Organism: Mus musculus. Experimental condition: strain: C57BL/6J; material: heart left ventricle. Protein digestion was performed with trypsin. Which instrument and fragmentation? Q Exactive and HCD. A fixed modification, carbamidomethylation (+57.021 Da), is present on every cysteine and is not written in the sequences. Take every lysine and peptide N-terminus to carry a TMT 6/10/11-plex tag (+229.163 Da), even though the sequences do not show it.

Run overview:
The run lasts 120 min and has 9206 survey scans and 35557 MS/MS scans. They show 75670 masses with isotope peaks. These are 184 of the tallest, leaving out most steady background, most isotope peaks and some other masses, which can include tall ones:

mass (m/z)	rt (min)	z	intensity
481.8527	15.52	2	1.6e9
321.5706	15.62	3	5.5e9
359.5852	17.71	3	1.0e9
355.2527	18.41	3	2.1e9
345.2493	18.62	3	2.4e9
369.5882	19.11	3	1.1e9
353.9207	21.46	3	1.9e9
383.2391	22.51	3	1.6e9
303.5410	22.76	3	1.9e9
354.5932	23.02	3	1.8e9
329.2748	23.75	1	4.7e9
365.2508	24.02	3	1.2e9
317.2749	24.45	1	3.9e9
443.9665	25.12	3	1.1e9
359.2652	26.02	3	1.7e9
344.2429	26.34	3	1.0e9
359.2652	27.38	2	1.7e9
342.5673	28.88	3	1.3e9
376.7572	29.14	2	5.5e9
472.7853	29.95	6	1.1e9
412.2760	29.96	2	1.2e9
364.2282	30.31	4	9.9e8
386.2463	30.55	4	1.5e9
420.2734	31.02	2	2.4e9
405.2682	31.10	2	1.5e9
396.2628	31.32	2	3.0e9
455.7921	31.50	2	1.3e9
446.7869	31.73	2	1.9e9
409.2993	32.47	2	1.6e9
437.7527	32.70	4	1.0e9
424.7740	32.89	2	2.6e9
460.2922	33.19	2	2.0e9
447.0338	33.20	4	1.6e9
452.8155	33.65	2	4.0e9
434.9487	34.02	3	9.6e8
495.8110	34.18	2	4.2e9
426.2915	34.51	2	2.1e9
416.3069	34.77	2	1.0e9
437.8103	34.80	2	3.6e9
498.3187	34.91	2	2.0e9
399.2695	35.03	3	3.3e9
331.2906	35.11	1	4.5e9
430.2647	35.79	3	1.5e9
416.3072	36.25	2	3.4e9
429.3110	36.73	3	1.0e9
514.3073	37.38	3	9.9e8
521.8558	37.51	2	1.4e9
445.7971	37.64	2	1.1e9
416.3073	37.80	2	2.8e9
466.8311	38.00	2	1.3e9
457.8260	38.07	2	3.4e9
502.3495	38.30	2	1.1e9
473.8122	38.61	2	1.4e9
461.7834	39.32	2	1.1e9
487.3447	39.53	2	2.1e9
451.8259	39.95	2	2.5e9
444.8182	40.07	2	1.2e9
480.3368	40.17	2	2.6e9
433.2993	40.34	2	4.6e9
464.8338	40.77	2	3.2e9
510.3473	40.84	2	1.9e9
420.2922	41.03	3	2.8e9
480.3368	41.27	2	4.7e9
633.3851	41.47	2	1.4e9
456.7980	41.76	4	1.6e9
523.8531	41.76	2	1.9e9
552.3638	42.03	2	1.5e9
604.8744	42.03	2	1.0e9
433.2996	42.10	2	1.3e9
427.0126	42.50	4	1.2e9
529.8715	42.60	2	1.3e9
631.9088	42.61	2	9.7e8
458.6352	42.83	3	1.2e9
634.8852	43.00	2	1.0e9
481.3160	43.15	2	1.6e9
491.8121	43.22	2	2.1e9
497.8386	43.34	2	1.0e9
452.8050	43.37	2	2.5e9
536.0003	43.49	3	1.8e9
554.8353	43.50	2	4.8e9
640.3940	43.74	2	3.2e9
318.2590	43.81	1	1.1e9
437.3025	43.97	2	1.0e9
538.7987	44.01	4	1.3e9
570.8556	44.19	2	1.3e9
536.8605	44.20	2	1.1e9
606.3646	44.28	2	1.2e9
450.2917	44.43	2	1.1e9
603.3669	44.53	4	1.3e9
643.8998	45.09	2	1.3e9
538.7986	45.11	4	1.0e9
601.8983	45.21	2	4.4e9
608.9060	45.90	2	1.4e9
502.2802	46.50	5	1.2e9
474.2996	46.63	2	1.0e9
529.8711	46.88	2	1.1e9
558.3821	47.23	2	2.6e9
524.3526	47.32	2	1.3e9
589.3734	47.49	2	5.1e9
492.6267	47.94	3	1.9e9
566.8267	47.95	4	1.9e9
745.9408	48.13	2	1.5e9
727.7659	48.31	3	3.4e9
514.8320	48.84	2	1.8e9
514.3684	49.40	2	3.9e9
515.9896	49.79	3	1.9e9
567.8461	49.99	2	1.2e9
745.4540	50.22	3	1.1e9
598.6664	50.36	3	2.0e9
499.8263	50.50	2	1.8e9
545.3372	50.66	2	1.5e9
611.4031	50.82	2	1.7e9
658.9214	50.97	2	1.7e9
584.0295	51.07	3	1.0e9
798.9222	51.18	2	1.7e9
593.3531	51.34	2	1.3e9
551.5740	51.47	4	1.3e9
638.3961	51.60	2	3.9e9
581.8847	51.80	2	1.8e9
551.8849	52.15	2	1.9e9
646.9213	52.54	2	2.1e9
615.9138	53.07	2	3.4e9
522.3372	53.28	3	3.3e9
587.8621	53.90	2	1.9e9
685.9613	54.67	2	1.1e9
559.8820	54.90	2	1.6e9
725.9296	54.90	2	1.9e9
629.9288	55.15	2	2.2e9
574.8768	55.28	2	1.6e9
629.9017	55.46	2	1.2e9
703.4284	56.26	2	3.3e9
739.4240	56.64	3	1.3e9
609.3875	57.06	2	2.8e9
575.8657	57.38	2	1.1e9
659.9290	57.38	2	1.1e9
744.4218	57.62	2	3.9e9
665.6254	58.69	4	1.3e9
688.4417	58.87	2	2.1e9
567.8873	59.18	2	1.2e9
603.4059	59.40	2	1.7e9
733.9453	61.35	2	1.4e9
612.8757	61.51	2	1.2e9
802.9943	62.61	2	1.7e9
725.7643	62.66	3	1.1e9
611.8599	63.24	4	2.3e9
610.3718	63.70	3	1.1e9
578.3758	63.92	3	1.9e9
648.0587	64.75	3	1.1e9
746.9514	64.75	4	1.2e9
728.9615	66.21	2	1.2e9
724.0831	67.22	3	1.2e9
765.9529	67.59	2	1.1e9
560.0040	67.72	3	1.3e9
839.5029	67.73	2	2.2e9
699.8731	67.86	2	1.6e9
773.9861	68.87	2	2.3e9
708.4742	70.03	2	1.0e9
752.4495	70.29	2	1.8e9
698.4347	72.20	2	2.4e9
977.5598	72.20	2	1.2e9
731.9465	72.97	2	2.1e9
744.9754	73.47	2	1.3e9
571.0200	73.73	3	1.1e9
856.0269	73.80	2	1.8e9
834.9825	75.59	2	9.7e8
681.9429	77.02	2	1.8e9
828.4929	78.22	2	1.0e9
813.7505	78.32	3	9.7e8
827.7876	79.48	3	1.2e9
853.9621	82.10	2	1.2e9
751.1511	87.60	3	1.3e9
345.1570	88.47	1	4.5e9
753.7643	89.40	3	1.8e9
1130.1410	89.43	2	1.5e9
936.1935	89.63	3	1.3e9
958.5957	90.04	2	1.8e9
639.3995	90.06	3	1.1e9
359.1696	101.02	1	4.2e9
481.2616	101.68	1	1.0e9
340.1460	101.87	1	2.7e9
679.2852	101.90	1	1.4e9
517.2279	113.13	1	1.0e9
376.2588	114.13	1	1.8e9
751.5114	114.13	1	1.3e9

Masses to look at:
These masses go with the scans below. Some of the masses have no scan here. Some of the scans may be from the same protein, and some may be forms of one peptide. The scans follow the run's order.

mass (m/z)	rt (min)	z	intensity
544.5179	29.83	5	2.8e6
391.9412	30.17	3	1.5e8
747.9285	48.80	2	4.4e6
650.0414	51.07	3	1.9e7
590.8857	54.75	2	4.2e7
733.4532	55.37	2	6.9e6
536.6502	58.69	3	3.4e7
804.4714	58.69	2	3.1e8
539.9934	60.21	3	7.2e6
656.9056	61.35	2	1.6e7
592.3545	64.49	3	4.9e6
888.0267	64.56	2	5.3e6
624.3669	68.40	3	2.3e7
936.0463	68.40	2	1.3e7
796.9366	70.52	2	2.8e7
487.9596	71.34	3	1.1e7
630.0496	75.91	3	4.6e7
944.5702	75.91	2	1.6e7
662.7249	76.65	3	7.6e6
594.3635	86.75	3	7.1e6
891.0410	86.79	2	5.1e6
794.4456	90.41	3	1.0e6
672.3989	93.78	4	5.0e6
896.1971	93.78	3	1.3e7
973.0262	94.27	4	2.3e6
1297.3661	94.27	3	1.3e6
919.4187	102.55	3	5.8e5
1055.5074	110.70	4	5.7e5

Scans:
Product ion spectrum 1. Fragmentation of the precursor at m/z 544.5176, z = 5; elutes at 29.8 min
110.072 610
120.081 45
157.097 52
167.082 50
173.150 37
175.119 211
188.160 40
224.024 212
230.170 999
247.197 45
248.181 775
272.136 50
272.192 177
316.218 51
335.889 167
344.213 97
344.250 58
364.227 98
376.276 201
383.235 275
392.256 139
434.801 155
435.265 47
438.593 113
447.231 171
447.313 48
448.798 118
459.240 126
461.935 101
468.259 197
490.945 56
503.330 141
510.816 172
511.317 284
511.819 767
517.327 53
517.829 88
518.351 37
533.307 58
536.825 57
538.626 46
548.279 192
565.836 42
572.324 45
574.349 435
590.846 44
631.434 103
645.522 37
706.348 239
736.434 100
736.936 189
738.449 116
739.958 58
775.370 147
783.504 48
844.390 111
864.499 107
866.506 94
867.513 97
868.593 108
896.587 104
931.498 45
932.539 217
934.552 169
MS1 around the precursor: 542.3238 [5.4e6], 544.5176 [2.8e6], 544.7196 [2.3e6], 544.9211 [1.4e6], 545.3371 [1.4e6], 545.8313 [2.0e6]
Peptide: unknown

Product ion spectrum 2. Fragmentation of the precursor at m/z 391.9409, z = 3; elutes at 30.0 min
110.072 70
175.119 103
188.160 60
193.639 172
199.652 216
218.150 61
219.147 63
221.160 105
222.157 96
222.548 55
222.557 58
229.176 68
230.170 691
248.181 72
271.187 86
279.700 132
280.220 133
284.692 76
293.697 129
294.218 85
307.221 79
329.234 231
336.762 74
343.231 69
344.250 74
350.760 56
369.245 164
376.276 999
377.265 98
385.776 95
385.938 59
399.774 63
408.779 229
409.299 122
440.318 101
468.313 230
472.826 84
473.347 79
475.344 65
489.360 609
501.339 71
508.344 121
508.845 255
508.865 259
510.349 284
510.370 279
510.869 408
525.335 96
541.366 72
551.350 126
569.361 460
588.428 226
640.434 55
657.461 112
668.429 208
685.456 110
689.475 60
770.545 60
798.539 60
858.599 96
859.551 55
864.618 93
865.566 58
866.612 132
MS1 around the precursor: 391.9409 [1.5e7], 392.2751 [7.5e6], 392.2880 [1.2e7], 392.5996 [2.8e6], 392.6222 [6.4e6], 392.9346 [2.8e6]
Peptide: VGTVVIK (0.50)
From: Fibroblast growth factor 22 (Fgf22, Q9ESS2), if the peptide is right
Explained peaks: tag ion 230.170; b1+ 329.234; y4++ 344.250; y1+ 376.276; y5-H2O++ 385.776; p-H2O+++ 385.938; y2+ 489.360; y3+ 588.428; b5+ 685.456; y5-H2O+ 770.545; b6+ 798.539

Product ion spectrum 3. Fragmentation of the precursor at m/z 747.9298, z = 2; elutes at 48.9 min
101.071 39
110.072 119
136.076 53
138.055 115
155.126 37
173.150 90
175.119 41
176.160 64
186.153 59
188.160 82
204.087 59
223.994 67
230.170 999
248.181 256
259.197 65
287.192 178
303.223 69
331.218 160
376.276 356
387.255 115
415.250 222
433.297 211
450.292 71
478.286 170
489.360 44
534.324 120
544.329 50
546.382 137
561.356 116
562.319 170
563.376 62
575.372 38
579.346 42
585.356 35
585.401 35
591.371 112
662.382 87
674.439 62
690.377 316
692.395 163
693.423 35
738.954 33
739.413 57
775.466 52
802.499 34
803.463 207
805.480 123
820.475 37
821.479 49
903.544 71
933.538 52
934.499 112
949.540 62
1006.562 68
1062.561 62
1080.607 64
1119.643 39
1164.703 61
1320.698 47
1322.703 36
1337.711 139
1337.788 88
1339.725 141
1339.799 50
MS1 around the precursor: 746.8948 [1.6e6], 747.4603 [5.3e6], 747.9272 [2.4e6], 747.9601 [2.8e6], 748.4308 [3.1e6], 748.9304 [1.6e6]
Peptide: GQFQLMQGK (0.99)
From: Isovaleryl-CoA dehydrogenase, mitochondrial (Ivd, Q9JHI5)
Explained peaks: imm. Q 101.071; tag ion 230.170; a1+ 259.197; b1+ 287.192; y1+ 376.276; a2+ 387.255; b2+ 415.250; y2+ 433.297; a3+ 534.324; y3-NH3+ 544.329; y3+ 561.356; b3+ 562.319; a4+ 662.382; b4+ 690.377; y4+ 692.395; p-NH3++ 739.413; a5+ 775.466; b5+ 803.463; y5+ 805.480; y6+ 933.538; b6+ 934.499; b7+ 1062.561; y7+ 1080.607

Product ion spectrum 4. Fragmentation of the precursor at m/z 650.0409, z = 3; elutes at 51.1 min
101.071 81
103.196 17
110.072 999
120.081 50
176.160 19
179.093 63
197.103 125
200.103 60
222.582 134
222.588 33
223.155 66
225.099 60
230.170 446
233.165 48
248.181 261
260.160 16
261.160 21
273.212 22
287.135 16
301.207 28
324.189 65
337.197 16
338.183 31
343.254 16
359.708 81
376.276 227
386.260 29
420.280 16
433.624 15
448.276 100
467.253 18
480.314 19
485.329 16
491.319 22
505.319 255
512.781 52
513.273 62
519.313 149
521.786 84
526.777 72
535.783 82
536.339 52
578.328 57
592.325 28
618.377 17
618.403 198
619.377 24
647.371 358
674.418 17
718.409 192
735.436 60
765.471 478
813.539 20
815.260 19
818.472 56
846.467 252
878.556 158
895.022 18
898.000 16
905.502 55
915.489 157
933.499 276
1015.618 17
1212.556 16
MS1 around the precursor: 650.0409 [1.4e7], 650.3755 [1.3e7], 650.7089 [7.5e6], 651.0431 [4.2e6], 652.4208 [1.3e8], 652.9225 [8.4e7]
Peptide: AFAQAQSHIFIEK (0.99)
From: Pregnancy zone protein (Pzp, Q61838)
Explained peaks: imm. Q 101.071; imm. H 110.072; imm. F 120.081; internal SH-CO 197.103; internal AQ 200.103; internal SH 225.099; tag ion 230.170; internal IF-CO 233.165; internal IF 261.160; a1+ 273.212; internal AQS 287.135; b1+ 301.207; internal SHI 338.183; y1+ 376.276; a2+ 420.280; b2+ 448.276; a3+ 491.319; y2+ 505.319; b3+ 519.313; b8-H2O++ 526.777; b8++ 535.783; b9++ 592.325; y3+ 618.403; a4+ 619.377; b4+ 647.371; b5+ 718.409; y4+ 765.471; a6+ 818.472; b6+ 846.467; y5+ 878.556; a7+ 905.502; b7-H2O+ 915.489; b7+ 933.499; y6+ 1015.618

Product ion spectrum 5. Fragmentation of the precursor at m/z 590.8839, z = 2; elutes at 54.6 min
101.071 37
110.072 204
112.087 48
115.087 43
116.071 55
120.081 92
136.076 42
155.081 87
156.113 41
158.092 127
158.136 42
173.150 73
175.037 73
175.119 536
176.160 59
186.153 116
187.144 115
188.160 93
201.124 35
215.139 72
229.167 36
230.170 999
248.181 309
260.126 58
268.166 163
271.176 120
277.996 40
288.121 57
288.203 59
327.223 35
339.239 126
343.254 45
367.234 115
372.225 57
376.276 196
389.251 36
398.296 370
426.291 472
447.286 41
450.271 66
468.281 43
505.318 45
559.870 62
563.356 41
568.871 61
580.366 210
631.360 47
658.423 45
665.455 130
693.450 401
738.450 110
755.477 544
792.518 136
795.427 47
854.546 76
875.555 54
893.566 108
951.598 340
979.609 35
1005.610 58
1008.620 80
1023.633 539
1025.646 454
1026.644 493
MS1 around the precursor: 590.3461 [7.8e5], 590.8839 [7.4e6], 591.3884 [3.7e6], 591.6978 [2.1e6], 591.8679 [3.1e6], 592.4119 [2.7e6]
Peptide: PVPGLVTLR (0.99)
From: Pregnancy zone protein (Pzp, Q61838)
Explained peaks: imm. R-NH3 112.087; y1-NH3+ 158.092; y1+ 175.119; tag ion 230.170; internal PGL 268.166; y2-NH3+ 271.176; y2+ 288.203; b1+ 327.223; internal VPGL 367.234; y3-NH3+ 372.225; y3+ 389.251; a2+ 398.296; b2+ 426.291; internal PGLVT 468.281; b4+ 580.366; y6+ 658.423; a5+ 665.455; b5+ 693.450; y7-NH3+ 738.450; y7+ 755.477; b6+ 792.518; y8+ 854.546; b7-H2O+ 875.555; b7+ 893.566

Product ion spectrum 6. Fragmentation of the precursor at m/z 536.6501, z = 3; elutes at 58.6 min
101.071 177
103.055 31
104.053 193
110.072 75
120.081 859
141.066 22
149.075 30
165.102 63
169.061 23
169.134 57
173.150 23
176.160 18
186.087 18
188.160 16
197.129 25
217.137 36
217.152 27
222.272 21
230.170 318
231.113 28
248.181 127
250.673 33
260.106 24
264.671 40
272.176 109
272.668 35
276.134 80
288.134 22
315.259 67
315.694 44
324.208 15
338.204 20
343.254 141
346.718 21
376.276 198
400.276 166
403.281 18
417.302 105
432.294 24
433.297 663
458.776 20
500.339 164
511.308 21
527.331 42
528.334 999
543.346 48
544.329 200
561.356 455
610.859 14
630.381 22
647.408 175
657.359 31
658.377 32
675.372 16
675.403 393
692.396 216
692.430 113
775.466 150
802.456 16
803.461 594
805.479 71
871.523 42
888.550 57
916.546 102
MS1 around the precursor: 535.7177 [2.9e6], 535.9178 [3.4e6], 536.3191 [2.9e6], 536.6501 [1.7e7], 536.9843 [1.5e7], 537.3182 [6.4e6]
Compared with scan 3, this peptide measures about 113.08 Da heavier. Shared peaks include scan 3's y1+, y2+, y3+, y4+ and y5+. Shifted by that mass: scan 3's b1+ to 400.276 (b2+ here), b2+ to 528.334 (b3+ here), b3+ to 675.403 (b4+ here), b4+ to 803.461 (b5+ here), b5+ to 916.546 (b6+ here).
Peptide: IGQFQLMQGK (0.99)
From: Isovaleryl-CoA dehydrogenase, mitochondrial (Ivd, Q9JHI5)
Explained peaks: imm. Q 101.071; imm. M 104.053; imm. F 120.081; internal GQ 186.087; y2++ 217.152; tag ion 230.170; internal MQ 260.106; y3-NH3++ 272.668; internal QF 276.134; a1+ 315.259; b1+ 343.254; y1+ 376.276; b2+ 400.276; y2+ 433.297; a3+ 500.339; b3-NH3+ 511.308; b3+ 528.334; y3-H2O+ 543.346; y3-NH3+ 544.329; y3+ 561.356; a4+ 647.408; b4-NH3+ 658.377; y4-NH3+ 675.372; b4+ 675.403; y4+ 692.396; a5+ 775.466; b5+ 803.461; y5+ 805.479; a6+ 888.550; b6+ 916.546

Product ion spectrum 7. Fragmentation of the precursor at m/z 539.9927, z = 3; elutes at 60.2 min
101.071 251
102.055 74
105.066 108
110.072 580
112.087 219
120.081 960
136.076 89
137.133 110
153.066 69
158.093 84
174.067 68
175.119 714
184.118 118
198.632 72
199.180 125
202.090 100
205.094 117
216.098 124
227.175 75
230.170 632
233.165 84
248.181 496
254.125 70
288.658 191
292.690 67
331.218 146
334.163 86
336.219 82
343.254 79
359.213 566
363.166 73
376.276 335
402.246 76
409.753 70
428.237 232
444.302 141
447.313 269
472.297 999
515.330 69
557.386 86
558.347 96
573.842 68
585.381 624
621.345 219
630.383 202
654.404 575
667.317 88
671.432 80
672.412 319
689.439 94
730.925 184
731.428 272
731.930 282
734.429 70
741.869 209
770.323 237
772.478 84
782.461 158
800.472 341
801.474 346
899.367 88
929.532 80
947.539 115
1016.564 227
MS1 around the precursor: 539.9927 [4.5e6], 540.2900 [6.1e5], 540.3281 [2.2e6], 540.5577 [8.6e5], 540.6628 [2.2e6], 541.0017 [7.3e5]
Peptide: ELISQFLLNRR (0.99)
From: Alpha-1-antitrypsin 1-4 (Serpina1d, Q00897)
Explained peaks: imm. Q 101.071; imm. E 102.055; imm. R-NH3 112.087; imm. F 120.081; y1-NH3+ 158.093; y1+ 175.119; internal LI-CO 199.180; internal SQ 216.098; internal LI 227.175; tag ion 230.170; y2+ 331.218; y5++ 336.219; b1+ 359.213; internal SQF 363.166; y6++ 409.753; y3-NH3+ 428.237; a2+ 444.302; b2+ 472.297; a3+ 557.386; y4+ 558.347; y9++ 573.842; b3+ 585.381; y10++ 630.383; b4-H2O+ 654.404; y5+ 671.432; b4+ 672.412; a5+ 772.478; b5-H2O+ 782.461; b5+ 800.472; y6-NH3+ 801.474; b6-H2O+ 929.532; b6+ 947.539; y8-NH3+ 1016.564

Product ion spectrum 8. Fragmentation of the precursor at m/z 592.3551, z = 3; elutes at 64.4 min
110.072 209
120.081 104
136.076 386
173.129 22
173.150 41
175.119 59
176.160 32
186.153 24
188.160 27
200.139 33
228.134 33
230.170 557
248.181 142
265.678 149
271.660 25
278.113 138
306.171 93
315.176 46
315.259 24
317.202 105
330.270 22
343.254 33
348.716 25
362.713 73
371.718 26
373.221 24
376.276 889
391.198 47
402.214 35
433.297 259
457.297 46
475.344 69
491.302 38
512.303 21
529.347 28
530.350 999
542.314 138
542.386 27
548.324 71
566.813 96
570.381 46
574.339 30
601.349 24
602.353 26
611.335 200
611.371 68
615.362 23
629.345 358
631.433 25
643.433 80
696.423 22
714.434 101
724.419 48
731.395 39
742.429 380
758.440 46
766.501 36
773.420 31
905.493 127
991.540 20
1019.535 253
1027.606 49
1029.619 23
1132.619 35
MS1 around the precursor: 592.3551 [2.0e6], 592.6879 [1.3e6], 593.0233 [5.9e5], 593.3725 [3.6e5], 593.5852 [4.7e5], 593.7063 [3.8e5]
Peptide: SPQSIYNLLPGK (0.99)
From: Pregnancy zone protein (Pzp, Q61838)
Explained peaks: imm. Y 136.076; internal NL-CO 200.139; internal NL 228.134; tag ion 230.170; y3++ 265.678; internal YN 278.113; b1+ 317.202; y1+ 376.276; internal IYN 391.198; y2+ 433.297; y3+ 530.350; b3+ 542.314; a4+ 601.349; b4-H2O+ 611.335; b4+ 629.345; y4+ 643.433; a5+ 714.434; b5-H2O+ 724.419; b5+ 742.429; b6+ 905.493; a7+ 991.540; b7+ 1019.535; b8+ 1132.619

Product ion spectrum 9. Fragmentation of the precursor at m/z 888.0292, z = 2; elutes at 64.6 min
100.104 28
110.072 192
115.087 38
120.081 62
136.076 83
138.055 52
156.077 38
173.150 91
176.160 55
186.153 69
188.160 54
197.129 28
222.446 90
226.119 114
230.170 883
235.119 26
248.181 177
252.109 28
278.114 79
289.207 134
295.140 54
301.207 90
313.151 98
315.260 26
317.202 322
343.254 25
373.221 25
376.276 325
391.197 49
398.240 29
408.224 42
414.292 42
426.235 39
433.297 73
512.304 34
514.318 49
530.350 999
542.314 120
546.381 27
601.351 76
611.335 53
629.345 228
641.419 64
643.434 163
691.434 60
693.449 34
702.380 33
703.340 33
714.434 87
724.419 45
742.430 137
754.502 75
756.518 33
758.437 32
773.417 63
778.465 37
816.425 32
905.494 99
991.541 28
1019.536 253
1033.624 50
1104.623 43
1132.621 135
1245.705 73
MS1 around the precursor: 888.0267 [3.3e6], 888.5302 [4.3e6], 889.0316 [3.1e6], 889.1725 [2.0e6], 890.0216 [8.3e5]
Same neutral mass as scan 8, in a different charge state and at about the same time. Shared peaks include scan 8's b5+, b6+, b7+, b8+, y1+, y2+, y3+ and y4+.
Peptide: SPQSIYNLLPGK (0.99)
From: Pregnancy zone protein (Pzp, Q61838)
Explained peaks: imm. Y 136.076; internal PQ 226.119; tag ion 230.170; internal YN 278.114; a1+ 289.207; internal PQS-H2O 295.140; internal PQS 313.151; b1+ 317.202; y1+ 376.276; internal IYN 391.197; internal PQSI 426.235; y2+ 433.297; a3+ 514.318; y3+ 530.350; b3+ 542.314; a4+ 601.351; b4-H2O+ 611.335; b4+ 629.345; y4+ 643.434; internal PQSIYN 703.340; a5+ 714.434; b5-H2O+ 724.419; b5+ 742.430; y5+ 756.518; b6+ 905.494; a7+ 991.541; b7+ 1019.536; y7+ 1033.624; a8+ 1104.623; b8+ 1132.621; b9+ 1245.705

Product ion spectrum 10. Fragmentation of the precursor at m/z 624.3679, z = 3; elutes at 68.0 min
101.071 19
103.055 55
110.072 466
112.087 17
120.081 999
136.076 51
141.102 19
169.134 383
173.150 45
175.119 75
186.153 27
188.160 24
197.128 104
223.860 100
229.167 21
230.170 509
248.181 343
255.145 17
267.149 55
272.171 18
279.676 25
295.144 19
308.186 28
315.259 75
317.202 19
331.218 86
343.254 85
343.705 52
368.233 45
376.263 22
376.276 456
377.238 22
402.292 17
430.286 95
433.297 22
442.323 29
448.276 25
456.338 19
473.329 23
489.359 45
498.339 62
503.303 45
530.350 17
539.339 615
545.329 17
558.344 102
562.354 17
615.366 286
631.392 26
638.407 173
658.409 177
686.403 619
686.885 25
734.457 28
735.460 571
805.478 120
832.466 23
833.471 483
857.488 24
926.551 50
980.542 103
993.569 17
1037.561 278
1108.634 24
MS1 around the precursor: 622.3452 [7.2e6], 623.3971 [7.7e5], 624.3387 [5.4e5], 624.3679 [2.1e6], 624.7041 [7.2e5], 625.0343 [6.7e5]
Peptide: TVQGAFFGVPVYK (0.99)
From: Pregnancy zone protein (Pzp, Q61838)
Explained peaks: imm. Q 101.071; imm. F 120.081; imm. Y 136.076; internal VP-CO 169.134; internal VP 197.128; tag ion 230.170; internal FF-CO 267.149; internal FF 295.144; b1+ 331.218; y4++ 368.233; y1+ 376.276; a2+ 402.292; b2+ 430.286; a3+ 530.350; y2+ 539.339; b3+ 558.344; b4+ 615.366; y3+ 638.407; a5+ 658.409; b5+ 686.403; y4+ 735.460; a6+ 805.478; b6+ 833.471; b7+ 980.542; b8+ 1037.561

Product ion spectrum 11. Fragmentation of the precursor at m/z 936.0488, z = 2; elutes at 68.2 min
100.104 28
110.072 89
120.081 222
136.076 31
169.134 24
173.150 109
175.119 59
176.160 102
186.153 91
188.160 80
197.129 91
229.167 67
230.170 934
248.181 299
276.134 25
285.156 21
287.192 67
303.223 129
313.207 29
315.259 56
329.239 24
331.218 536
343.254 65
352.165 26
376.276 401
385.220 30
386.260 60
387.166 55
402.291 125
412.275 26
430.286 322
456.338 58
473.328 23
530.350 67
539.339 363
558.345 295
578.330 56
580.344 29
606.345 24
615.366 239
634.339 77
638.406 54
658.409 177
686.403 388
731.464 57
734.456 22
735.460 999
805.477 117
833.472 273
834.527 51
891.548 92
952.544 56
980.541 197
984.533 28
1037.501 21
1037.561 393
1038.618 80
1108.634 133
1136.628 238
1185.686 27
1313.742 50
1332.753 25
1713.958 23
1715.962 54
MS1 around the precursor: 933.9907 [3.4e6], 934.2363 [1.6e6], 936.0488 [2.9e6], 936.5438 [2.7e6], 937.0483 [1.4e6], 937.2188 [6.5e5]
The same neutral mass as scan 10, at another charge and at about the same time. Recurring here: that scan's b5+, b6+, b7+, b8+, y1+, y2+, y3+ and y4+.
Peptide: TVQGAFFGVPVYK (0.99)
From: Pregnancy zone protein (Pzp, Q61838)
Explained peaks: imm. F 120.081; imm. Y 136.076; internal VP-CO 169.134; internal VP 197.129; tag ion 230.170; internal GAF 276.134; internal VQG 285.156; a1+ 303.223; b1+ 331.218; internal FFG 352.165; y1+ 376.276; a2+ 402.291; b2-H2O+ 412.275; b2+ 430.286; a3+ 530.350; y2+ 539.339; b3+ 558.345; b4+ 615.366; y3+ 638.406; a5+ 658.409; b5+ 686.403; y4+ 735.460; a6+ 805.477; b6+ 833.472; y5+ 834.527; y6+ 891.548; a7+ 952.544; b7+ 980.541; b8+ 1037.561; y7+ 1038.618; a9+ 1108.634; b9+ 1136.628; y8+ 1185.686; y10+ 1313.742; b11+ 1332.753

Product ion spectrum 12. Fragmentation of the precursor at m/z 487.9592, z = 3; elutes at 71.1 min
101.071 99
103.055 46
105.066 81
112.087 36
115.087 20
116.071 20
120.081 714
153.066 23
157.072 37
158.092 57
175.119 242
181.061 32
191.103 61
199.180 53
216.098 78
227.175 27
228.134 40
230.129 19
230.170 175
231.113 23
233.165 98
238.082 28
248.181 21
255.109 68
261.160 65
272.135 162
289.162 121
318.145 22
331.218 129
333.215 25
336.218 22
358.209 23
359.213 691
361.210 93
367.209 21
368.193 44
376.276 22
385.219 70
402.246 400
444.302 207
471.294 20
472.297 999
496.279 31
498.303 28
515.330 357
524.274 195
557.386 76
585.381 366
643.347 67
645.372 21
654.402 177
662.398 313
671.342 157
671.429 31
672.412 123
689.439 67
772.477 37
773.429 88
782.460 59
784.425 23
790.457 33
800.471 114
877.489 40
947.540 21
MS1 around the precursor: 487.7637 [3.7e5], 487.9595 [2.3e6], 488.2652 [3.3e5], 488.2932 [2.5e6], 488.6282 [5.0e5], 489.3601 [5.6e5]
Against scan 7, the neutral mass is about 156.10 Da lighter. The peaks in common include that scan's b1+, b2+, b3+, b4+, b5+, b6+ and y1+. Shifted by that mass: that scan's y4+ to 402.246 (y3+ here), y5+ to 515.330 (y4+ here).
Peptide: ELISQFLLNR (0.99)
From: Alpha-1-antitrypsin 1-4 (Serpina1d, Q00897)
Explained peaks: imm. Q 101.071; imm. R-NH3 112.087; imm. F 120.081; y1-NH3+ 158.092; y1+ 175.119; internal LI-CO 199.180; internal SQ 216.098; internal LI 227.175; internal LN 228.134; tag ion 230.170; internal FL-CO 233.165; internal FL 261.160; y2-NH3+ 272.135; y2+ 289.162; a1+ 331.218; b1+ 359.213; y3-NH3+ 385.219; y3+ 402.246; a2+ 444.302; b2+ 472.297; y4-NH3+ 498.303; y4+ 515.330; a3+ 557.386; b3+ 585.381; y5-NH3+ 645.372; b4-H2O+ 654.402; y5+ 662.398; b4+ 672.412; a5+ 772.477; y6-NH3+ 773.429; b5-H2O+ 782.460; y6+ 790.457; b5+ 800.471; y7+ 877.489; b6+ 947.540

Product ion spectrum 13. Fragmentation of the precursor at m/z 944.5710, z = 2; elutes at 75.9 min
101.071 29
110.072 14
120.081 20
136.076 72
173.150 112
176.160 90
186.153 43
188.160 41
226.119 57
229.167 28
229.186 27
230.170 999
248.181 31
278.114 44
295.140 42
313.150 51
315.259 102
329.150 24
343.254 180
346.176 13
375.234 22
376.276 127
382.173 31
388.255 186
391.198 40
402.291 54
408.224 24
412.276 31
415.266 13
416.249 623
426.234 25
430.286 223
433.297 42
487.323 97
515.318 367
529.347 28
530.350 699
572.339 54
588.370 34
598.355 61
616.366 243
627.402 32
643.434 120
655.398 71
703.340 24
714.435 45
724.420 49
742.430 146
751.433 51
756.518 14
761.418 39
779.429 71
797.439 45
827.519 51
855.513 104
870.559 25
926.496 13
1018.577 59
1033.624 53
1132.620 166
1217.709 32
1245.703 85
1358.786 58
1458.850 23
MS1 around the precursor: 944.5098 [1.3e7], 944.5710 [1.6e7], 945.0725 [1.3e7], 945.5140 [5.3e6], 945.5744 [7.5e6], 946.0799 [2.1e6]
Compared with scan 9, the neutral mass is about 113.08 Da heavier. Shared peaks include scan 9's y1+, y2+, y3+, y4+, y5+ and y7+. Moved by the same mass: that scan's b1+ to 430.286 (b2+ here), b3+ to 655.398 (b4+ here), b4+ to 742.430 (b5+ here), b5+ to 855.513 (b6+ here), b6+ to 1018.577 (b7+ here).
Peptide: LSPQSIYNLLPGK (0.99)
From: Pregnancy zone protein (Pzp, Q61838)
Explained peaks: imm. Q 101.071; imm. Y 136.076; tag ion 230.170; internal SPQ-H2O 295.140; internal SPQ 313.150; a1+ 315.259; b1+ 343.254; y1+ 376.276; internal IYN 391.198; a2+ 402.291; b2-H2O+ 412.276; internal PQSI 426.234; b2+ 430.286; y2+ 433.297; y3+ 530.350; a4+ 627.402; y4+ 643.434; b4+ 655.398; internal PQSIYN 703.340; a5+ 714.435; b5-H2O+ 724.420; b5+ 742.430; y5+ 756.518; a6+ 827.519; b6+ 855.513; y6+ 870.559; b7+ 1018.577; y7+ 1033.624; b8+ 1132.620; a9+ 1217.709; b9+ 1245.703; b10+ 1358.786; y11+ 1458.850

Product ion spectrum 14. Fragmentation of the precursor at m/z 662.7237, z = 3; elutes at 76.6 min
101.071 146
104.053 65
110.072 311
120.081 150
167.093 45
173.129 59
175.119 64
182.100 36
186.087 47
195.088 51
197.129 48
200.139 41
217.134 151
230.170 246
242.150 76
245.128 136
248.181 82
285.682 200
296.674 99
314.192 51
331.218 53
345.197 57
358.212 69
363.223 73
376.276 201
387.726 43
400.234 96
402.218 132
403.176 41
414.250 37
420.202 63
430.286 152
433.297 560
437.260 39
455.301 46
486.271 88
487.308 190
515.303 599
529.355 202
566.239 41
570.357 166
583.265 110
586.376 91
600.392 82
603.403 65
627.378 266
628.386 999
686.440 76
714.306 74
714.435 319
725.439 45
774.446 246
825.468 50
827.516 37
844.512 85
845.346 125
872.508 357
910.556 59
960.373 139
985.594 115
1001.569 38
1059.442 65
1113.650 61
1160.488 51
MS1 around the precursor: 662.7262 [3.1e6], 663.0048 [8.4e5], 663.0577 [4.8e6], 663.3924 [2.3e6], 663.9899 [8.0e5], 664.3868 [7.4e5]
Peptide: DGIIPFLQVFGHGK (0.99)
From: Solute carrier family 12 member 7 (Slc12a7, Q9WVL3)
Explained peaks: imm. Q 101.071; imm. H 110.072; imm. F 120.081; internal GH-CO 167.093; internal GH 195.088; internal PF-CO 217.134; tag ion 230.170; internal LQ 242.150; internal PF 245.128; y3++ 285.682; y4++ 314.192; b1+ 345.197; internal IPF 358.212; y1+ 376.276; y5++ 387.726; b2+ 402.218; y2+ 433.297; y6++ 437.260; internal PFLQ 486.271; a3+ 487.308; b3+ 515.303; y3+ 570.357; a4+ 600.392; y4+ 627.378; b4+ 628.386; b5+ 725.439; y5+ 774.446; a6+ 844.512; b6+ 872.508; b7+ 985.594; y7+ 1001.569; b8+ 1113.650
Another precursor seems to contribute: TVVGQITVDMMYGGMR (3+, m/z 663.01): y1+ 175.119; y4+ 420.202; b2+ 430.286; b3+ 529.355; y5+ 583.265; b4+ 586.376; y6+ 714.306; b5+ 714.435; b6+ 827.516; y7+ 845.346; y8+ 960.373; y9+ 1059.442; y10+ 1160.488

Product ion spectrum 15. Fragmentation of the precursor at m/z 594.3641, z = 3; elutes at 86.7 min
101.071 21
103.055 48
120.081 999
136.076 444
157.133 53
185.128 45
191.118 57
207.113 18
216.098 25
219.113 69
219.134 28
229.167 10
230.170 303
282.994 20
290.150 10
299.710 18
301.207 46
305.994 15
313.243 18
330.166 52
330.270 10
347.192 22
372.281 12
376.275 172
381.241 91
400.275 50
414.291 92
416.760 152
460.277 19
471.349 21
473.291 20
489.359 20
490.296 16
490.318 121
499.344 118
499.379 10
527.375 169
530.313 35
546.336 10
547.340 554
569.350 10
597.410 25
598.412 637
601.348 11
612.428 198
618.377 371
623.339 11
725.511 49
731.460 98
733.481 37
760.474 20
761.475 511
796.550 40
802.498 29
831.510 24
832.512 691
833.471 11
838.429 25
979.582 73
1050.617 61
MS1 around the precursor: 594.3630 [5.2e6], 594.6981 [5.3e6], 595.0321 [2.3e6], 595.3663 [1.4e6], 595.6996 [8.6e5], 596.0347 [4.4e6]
Peptide: ALLAYAFALAGNK (0.99)
From: Pregnancy zone protein (Pzp, Q61838)
Explained peaks: imm. F 120.081; imm. Y 136.076; internal LA-CO 157.133; internal LA 185.128; internal AF-CO 191.118; internal AF 219.113; tag ion 230.170; internal AFA 290.150; b1+ 301.207; y1+ 376.275; b2+ 414.291; y2-NH3+ 473.291; y2+ 490.318; a3+ 499.379; b3+ 527.375; y3-NH3+ 530.313; y3+ 547.340; b4+ 598.412; y4-NH3+ 601.348; y4+ 618.377; y5+ 731.460; a5+ 733.481; b5+ 761.475; y6+ 802.498; b6+ 832.512; b7+ 979.582; b8+ 1050.617

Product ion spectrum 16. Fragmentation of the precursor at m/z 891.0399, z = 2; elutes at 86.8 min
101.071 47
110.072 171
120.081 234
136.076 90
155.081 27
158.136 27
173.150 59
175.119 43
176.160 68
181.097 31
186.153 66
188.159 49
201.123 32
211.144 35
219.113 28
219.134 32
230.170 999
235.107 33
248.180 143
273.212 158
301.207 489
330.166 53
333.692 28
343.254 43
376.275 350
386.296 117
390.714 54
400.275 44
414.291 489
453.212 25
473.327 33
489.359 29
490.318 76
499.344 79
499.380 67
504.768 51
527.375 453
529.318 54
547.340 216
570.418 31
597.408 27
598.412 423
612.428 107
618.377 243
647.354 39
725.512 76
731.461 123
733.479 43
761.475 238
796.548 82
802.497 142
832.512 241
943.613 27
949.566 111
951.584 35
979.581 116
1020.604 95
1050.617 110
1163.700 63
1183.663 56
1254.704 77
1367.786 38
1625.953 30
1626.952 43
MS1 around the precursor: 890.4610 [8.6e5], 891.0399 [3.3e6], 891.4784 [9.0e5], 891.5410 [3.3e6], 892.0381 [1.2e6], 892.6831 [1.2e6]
Same neutral mass as scan 15, at another charge and at about the same time. Recurring here: that scan's b7+, b8+, y1+, y2+, y3+, y4+, y5+ and y6+.
Peptide: ALLAYAFALAGNK (0.99)
From: Pregnancy zone protein (Pzp, Q61838)
Explained peaks: imm. F 120.081; imm. Y 136.076; internal AF 219.113; tag ion 230.170; internal AY 235.107; a1+ 273.212; b1+ 301.207; y1+ 376.275; a2+ 386.296; b2+ 414.291; internal AYAF 453.212; y2+ 490.318; a3+ 499.380; b3+ 527.375; y3+ 547.340; a4+ 570.418; b4+ 598.412; y4+ 618.377; y5+ 731.461; a5+ 733.479; b5+ 761.475; y6+ 802.497; b6+ 832.512; y7+ 949.566; a7+ 951.584; b7+ 979.581; y8+ 1020.604; b8+ 1050.617; b9+ 1163.700; y9+ 1183.663; y10+ 1254.704; y11+ 1367.786

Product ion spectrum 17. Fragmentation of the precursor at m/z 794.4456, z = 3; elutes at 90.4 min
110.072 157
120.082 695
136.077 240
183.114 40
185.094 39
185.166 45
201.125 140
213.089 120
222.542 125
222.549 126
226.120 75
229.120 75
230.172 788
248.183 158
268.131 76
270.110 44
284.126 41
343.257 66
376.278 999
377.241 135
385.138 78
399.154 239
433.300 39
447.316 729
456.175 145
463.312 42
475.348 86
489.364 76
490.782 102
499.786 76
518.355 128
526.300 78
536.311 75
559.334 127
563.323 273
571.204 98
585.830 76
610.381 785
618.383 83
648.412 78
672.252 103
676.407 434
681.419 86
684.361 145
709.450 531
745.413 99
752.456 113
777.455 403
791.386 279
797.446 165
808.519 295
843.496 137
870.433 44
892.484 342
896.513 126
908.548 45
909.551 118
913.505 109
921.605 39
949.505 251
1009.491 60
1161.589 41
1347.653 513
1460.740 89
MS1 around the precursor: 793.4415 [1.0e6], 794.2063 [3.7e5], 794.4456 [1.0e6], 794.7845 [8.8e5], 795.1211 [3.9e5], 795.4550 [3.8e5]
Peptide: FWITN[Deamidated]GPDADILVVYAK (0.99)
From: Isovaleryl-CoA dehydrogenase, mitochondrial (Ivd, Q9JHI5)
Explained peaks: imm. F 120.082; imm. Y 136.077; internal PD-CO 185.094; internal DI-CO 201.125; internal PD 213.089; internal DI 229.120; tag ion 230.172; internal N[Deamidated]GP 270.110; internal PDA 284.126; y1+ 376.278; b1+ 377.241; internal N[Deamidated]GPD 385.138; internal PDAD 399.154; y2+ 447.316; b2+ 563.323; y3+ 610.381; a3+ 648.412; b3+ 676.407; y4+ 709.450; b4+ 777.455; y5+ 808.519; b5+ 892.484; y6+ 921.605; b6+ 949.505; b8+ 1161.589; b10+ 1347.653; b11+ 1460.740

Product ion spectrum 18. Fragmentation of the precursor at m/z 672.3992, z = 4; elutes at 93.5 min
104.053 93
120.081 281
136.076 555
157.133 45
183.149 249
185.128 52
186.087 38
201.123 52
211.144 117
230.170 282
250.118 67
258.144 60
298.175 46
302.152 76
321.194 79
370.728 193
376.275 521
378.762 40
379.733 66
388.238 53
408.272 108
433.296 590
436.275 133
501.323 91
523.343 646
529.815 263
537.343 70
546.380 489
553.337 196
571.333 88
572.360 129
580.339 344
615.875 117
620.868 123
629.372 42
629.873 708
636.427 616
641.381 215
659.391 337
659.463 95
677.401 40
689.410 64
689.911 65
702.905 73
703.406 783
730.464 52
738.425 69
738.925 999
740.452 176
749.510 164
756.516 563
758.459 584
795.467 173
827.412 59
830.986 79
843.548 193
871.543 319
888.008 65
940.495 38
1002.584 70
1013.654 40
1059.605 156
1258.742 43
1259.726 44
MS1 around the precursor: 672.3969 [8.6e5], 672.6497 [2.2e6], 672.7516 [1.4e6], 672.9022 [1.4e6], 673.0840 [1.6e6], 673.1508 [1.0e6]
Peptide: KLDQDTVFALANYILFK (0.99)
From: Alpha-1-antitrypsin 1-4 (Serpina1d, Q00897) (or a close relative)
Explained peaks: imm. F 120.081; imm. Y 136.076; internal AL-CO 157.133; internal AL 185.128; internal AN 186.087; internal TV 201.123; tag ion 230.170; y1+ 376.275; b3++ 408.272; y2+ 523.343; b5++ 529.815; b6-H2O++ 571.333; b6++ 580.339; b7-H2O++ 620.868; b7++ 629.873; y3+ 636.427; b8++ 703.406; b9++ 738.925; y4+ 749.510; b10++ 795.467; b11++ 830.986; b12++ 888.008; b7+ 1258.742
Another precursor seems to contribute: SALASVIMGLSPILGK (3+, m/z 672.42): b2+ 388.238; y2+ 433.296; b3+ 501.323; y3+ 546.380; b4+ 572.360; b5+ 659.391; y4+ 659.463; y5+ 756.516; b6+ 758.459; y6+ 843.548; b7+ 871.543; b8+ 1002.584; y8+ 1013.654; b9+ 1059.605; b11+ 1259.726

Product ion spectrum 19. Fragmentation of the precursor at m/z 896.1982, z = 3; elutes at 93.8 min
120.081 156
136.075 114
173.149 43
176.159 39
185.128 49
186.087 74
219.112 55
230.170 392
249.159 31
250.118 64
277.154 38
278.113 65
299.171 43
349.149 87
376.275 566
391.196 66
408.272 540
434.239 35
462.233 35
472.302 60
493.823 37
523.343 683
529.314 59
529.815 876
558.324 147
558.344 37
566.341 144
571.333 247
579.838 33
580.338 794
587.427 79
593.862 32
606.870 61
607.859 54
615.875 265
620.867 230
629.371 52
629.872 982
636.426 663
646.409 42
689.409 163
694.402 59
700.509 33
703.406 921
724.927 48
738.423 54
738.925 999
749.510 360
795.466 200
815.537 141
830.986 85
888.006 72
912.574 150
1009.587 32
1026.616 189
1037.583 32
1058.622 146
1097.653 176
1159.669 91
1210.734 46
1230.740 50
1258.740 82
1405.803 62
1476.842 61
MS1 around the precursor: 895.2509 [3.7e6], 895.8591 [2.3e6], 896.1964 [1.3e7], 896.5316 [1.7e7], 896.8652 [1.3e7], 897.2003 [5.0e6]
The same neutral mass as scan 18, in a different charge state and at about the same time. Shared peaks include scan 18's b9++, b10++, b11++, b12++, y1+, y2+, y3+ and y4+.
Peptide: KLDQDTVFALANYILFK (0.99)
From: Alpha-1-antitrypsin 1-4 (Serpina1d, Q00897) (or a close relative)
Explained peaks: imm. F 120.081; imm. Y 136.075; internal AL 185.128; internal AN 186.087; internal FA 219.112; tag ion 230.170; internal YI-CO 249.159; internal NY-CO 250.118; internal YI 277.154; internal NY 278.113; internal LAN 299.171; internal ANY 349.149; y1+ 376.275; internal NYI 391.196; b3++ 408.272; internal LANY 462.233; b4++ 472.302; y2+ 523.343; b5++ 529.815; b6-H2O++ 571.333; b6++ 580.338; b1+ 587.427; b7-H2O++ 620.867; b7++ 629.872; y3+ 636.426; b8-H2O++ 694.402; b2+ 700.509; b8++ 703.406; b9++ 738.925; y4+ 749.510; b10++ 795.466; b3+ 815.537; b11++ 830.986; b12++ 888.006; y5+ 912.574; y6-NH3+ 1009.587; y6+ 1026.616; b5+ 1058.622; y7+ 1097.653; b6+ 1159.669; y8+ 1210.734; a7+ 1230.740; b7+ 1258.740; b8+ 1405.803; b9+ 1476.842

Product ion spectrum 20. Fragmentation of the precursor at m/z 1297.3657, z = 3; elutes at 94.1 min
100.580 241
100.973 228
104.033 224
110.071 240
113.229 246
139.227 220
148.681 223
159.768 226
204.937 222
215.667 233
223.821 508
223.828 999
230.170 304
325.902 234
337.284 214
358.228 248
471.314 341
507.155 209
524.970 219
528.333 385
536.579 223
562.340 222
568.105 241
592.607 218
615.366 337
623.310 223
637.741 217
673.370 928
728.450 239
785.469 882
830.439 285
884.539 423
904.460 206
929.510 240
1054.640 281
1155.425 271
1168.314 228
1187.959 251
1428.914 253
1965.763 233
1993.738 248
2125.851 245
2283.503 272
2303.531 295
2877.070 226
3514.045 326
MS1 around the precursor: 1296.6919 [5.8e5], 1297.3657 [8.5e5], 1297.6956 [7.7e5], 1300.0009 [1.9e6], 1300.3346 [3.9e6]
Peptide: QLGSLGVLGITAPVQYGGSGLGYLEHVLVM[Oxidation]EEISR isolated at M+2 (0.55)
From: Isovaleryl-CoA dehydrogenase, mitochondrial (Ivd, Q9JHI5), if the peptide is right
Explained peaks: imm. H 110.071; tag ion 230.170; b1+ 358.228; b2+ 471.314; b3+ 528.333; b4+ 615.366; b5+ 728.450; b6+ 785.469; b7+ 884.539; b9+ 1054.640

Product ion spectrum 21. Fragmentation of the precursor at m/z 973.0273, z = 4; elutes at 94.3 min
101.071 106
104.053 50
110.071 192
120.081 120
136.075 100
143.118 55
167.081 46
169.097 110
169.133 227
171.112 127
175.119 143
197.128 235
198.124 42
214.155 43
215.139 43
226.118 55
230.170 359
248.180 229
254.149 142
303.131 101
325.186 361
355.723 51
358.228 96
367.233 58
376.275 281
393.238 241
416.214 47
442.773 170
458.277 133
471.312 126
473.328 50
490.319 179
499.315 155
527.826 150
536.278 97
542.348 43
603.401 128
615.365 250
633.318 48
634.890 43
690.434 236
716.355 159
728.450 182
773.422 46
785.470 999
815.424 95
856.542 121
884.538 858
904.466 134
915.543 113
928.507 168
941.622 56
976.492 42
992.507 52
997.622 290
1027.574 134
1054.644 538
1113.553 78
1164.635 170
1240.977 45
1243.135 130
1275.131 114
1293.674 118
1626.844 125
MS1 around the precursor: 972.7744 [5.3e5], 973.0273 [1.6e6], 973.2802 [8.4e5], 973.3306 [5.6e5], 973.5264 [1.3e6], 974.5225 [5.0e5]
Peptide: QLGSLGVLGITAPVQYGGSGLGYLEHVLVM[Oxidation]EEISR isolated at M+1 (0.90)
From: Isovaleryl-CoA dehydrogenase, mitochondrial (Ivd, Q9JHI5)
Explained peaks: imm. Q 101.071; imm. M 104.053; imm. H 110.071; imm. Y 136.075; y1+ 175.119; tag ion 230.170; internal PVQ 325.186; b1+ 358.228; b2+ 471.312; b4+ 615.365; y5+ 633.318; y6-CH4SO+ 716.355; b5+ 728.450; b6+ 785.470; y7-CH4SO+ 815.424; a7+ 856.542; b7+ 884.538; y8-CH4SO+ 928.507; y8+ 992.507; b8+ 997.622; y9-CH4SO+ 1027.574; b9+ 1054.644; y10-CH4SO+ 1164.635; y23-CH4SO++ 1243.135; y23++ 1275.131; y11-CH4SO+ 1293.674; y14-CH4SO+ 1626.844

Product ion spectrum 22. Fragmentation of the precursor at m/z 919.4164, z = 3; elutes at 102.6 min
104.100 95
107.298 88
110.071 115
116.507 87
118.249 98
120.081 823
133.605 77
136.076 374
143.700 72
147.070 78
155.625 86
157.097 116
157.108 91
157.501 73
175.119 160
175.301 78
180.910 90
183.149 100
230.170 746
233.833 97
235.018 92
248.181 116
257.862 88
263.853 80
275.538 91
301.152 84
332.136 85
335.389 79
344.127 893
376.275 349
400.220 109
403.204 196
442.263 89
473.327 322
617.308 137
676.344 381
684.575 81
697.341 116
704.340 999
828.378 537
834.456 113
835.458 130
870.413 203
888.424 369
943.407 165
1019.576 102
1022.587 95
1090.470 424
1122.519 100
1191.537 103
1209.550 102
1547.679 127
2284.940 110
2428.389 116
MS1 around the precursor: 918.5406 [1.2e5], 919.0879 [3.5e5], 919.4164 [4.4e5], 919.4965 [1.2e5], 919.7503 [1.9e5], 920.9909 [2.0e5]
Peptide: EGGSGSPSFSSPMDIFDMFFGGGGR isolated at M+1 (0.90)
From: DnaJ homolog subfamily A member 4 (Dnaja4, Q9JMC3)
Explained peaks: imm. F 120.081; y1-H2O+ 157.108; y1+ 175.119; tag ion 230.170; internal PMD 344.127; y5+ 403.204; b5+ 617.308; a6+ 676.344; y7+ 697.341; b6+ 704.340; y8+ 828.378; b8-H2O+ 870.413; b8+ 888.424; y9+ 943.407; y10+ 1090.470; b10+ 1122.519; b11-H2O+ 1191.537; b11+ 1209.550

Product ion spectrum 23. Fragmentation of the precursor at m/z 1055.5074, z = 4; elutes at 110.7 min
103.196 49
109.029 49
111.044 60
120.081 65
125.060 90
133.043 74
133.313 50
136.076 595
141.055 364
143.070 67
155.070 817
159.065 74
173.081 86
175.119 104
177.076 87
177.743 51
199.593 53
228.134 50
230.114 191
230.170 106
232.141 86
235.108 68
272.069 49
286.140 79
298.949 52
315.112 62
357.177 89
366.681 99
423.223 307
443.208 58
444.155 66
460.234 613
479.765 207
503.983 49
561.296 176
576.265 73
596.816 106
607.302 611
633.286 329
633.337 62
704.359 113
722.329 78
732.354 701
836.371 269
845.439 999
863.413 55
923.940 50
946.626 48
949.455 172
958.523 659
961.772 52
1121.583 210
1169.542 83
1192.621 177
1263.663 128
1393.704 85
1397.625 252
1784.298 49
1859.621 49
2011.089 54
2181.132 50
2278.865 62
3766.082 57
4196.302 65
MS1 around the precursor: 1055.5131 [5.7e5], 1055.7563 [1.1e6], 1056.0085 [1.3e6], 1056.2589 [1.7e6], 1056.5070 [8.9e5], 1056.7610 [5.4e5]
Peptide: DCAGVILYAAECATQVALDGIQCLGGNGYINDFPMGR (0.90)
From: Isovaleryl-CoA dehydrogenase, mitochondrial (Ivd, Q9JHI5)
Explained peaks: imm. F 120.081; imm. C(cam) 133.043; imm. Y 136.076; y1+ 175.119; internal QV 228.134; internal TQ 230.114; tag ion 230.170; y2+ 232.141; internal YA 235.108; internal LDG 286.140; internal ALDG 357.177; y4-NH3+ 443.208; y4+ 460.234; b3+ 576.265; y5+ 607.302; b4+ 633.286; a5+ 704.359; y6+ 722.329; b5+ 732.354; y7+ 836.371; b6+ 845.439; y8+ 949.455; b7+ 958.523; b8+ 1121.583; y10+ 1169.542; b9+ 1192.621; b10+ 1263.663; y13+ 1397.625

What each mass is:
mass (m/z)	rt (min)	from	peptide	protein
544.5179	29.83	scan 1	unknown	-
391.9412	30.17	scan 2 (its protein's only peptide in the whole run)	VGTVVIK (uncertain)	Fgf22, if the peptide is right (rests on one peptide)
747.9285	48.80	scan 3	GQFQLMQGK	Ivd
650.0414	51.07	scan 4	AFAQAQSHIFIEK	Pzp
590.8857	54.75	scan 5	PVPGLVTLR	Pzp
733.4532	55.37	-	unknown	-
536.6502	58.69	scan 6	IGQFQLMQGK	Ivd
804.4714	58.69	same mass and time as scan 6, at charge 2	IGQFQLMQGK	Ivd
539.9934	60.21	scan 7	ELISQFLLNRR	Serpina1d
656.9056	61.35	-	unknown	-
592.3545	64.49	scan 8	SPQSIYNLLPGK	Pzp
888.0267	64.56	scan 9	SPQSIYNLLPGK	Pzp
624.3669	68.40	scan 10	TVQGAFFGVPVYK	Pzp
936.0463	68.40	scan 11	TVQGAFFGVPVYK	Pzp
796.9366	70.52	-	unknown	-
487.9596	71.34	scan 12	ELISQFLLNR	Serpina1d
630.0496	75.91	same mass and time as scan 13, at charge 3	LSPQSIYNLLPGK	Pzp
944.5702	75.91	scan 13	LSPQSIYNLLPGK	Pzp
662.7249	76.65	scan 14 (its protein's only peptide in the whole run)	DGIIPFLQVFGHGK	Slc12a7 (rests on one peptide)
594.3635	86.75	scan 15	ALLAYAFALAGNK	Pzp
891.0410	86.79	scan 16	ALLAYAFALAGNK	Pzp
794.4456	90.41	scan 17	FWITN[Deamidated]GPDADILVVYAK	Ivd
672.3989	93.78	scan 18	KLDQDTVFALANYILFK	Serpina1d (or a close relative)
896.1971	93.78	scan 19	KLDQDTVFALANYILFK	Serpina1d (or a close relative)
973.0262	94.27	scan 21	QLGSLGVLGITAPVQYGGSGLGYLEHVLVM[Oxidation]EEISR isolated at M+1	Ivd
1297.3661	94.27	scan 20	QLGSLGVLGITAPVQYGGSGLGYLEHVLVM[Oxidation]EEISR isolated at M+2 (uncertain)	Ivd, if the peptide is right
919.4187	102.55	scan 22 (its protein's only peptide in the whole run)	EGGSGSPSFSSPMDIFDMFFGGGGR isolated at M+1	Dnaja4 (rests on one peptide)
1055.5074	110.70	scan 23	DCAGVILYAAECATQVALDGIQCLGGNGYINDFPMGR	Ivd

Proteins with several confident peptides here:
- Scans 3, 6, 17, 21 and 23: 5 peptides of Isovaleryl-CoA dehydrogenase, mitochondrial (Ivd, Q9JHI5). These scans cover residues 84-118, 195-211, 317-326 and 357-393 of its 424 residues. Scan 20 may belong here too.
- Scans 4, 5, 8, 9, 10, 11, 13, 15 and 16: 6 peptides of Pregnancy zone protein (Pzp, Q61838). These scans cover residues 257-265, 612-637, 1061-1073 and 1160-1172 of its 1495 residues.
- Scans 7, 12, 18 and 19: 3 peptides of Alpha-1-antitrypsin 1-4 (Serpina1d, Q00897). These scans cover residues 193-209 and 288-298 of its 413 residues. 1 of the peptides could also come from a close relative.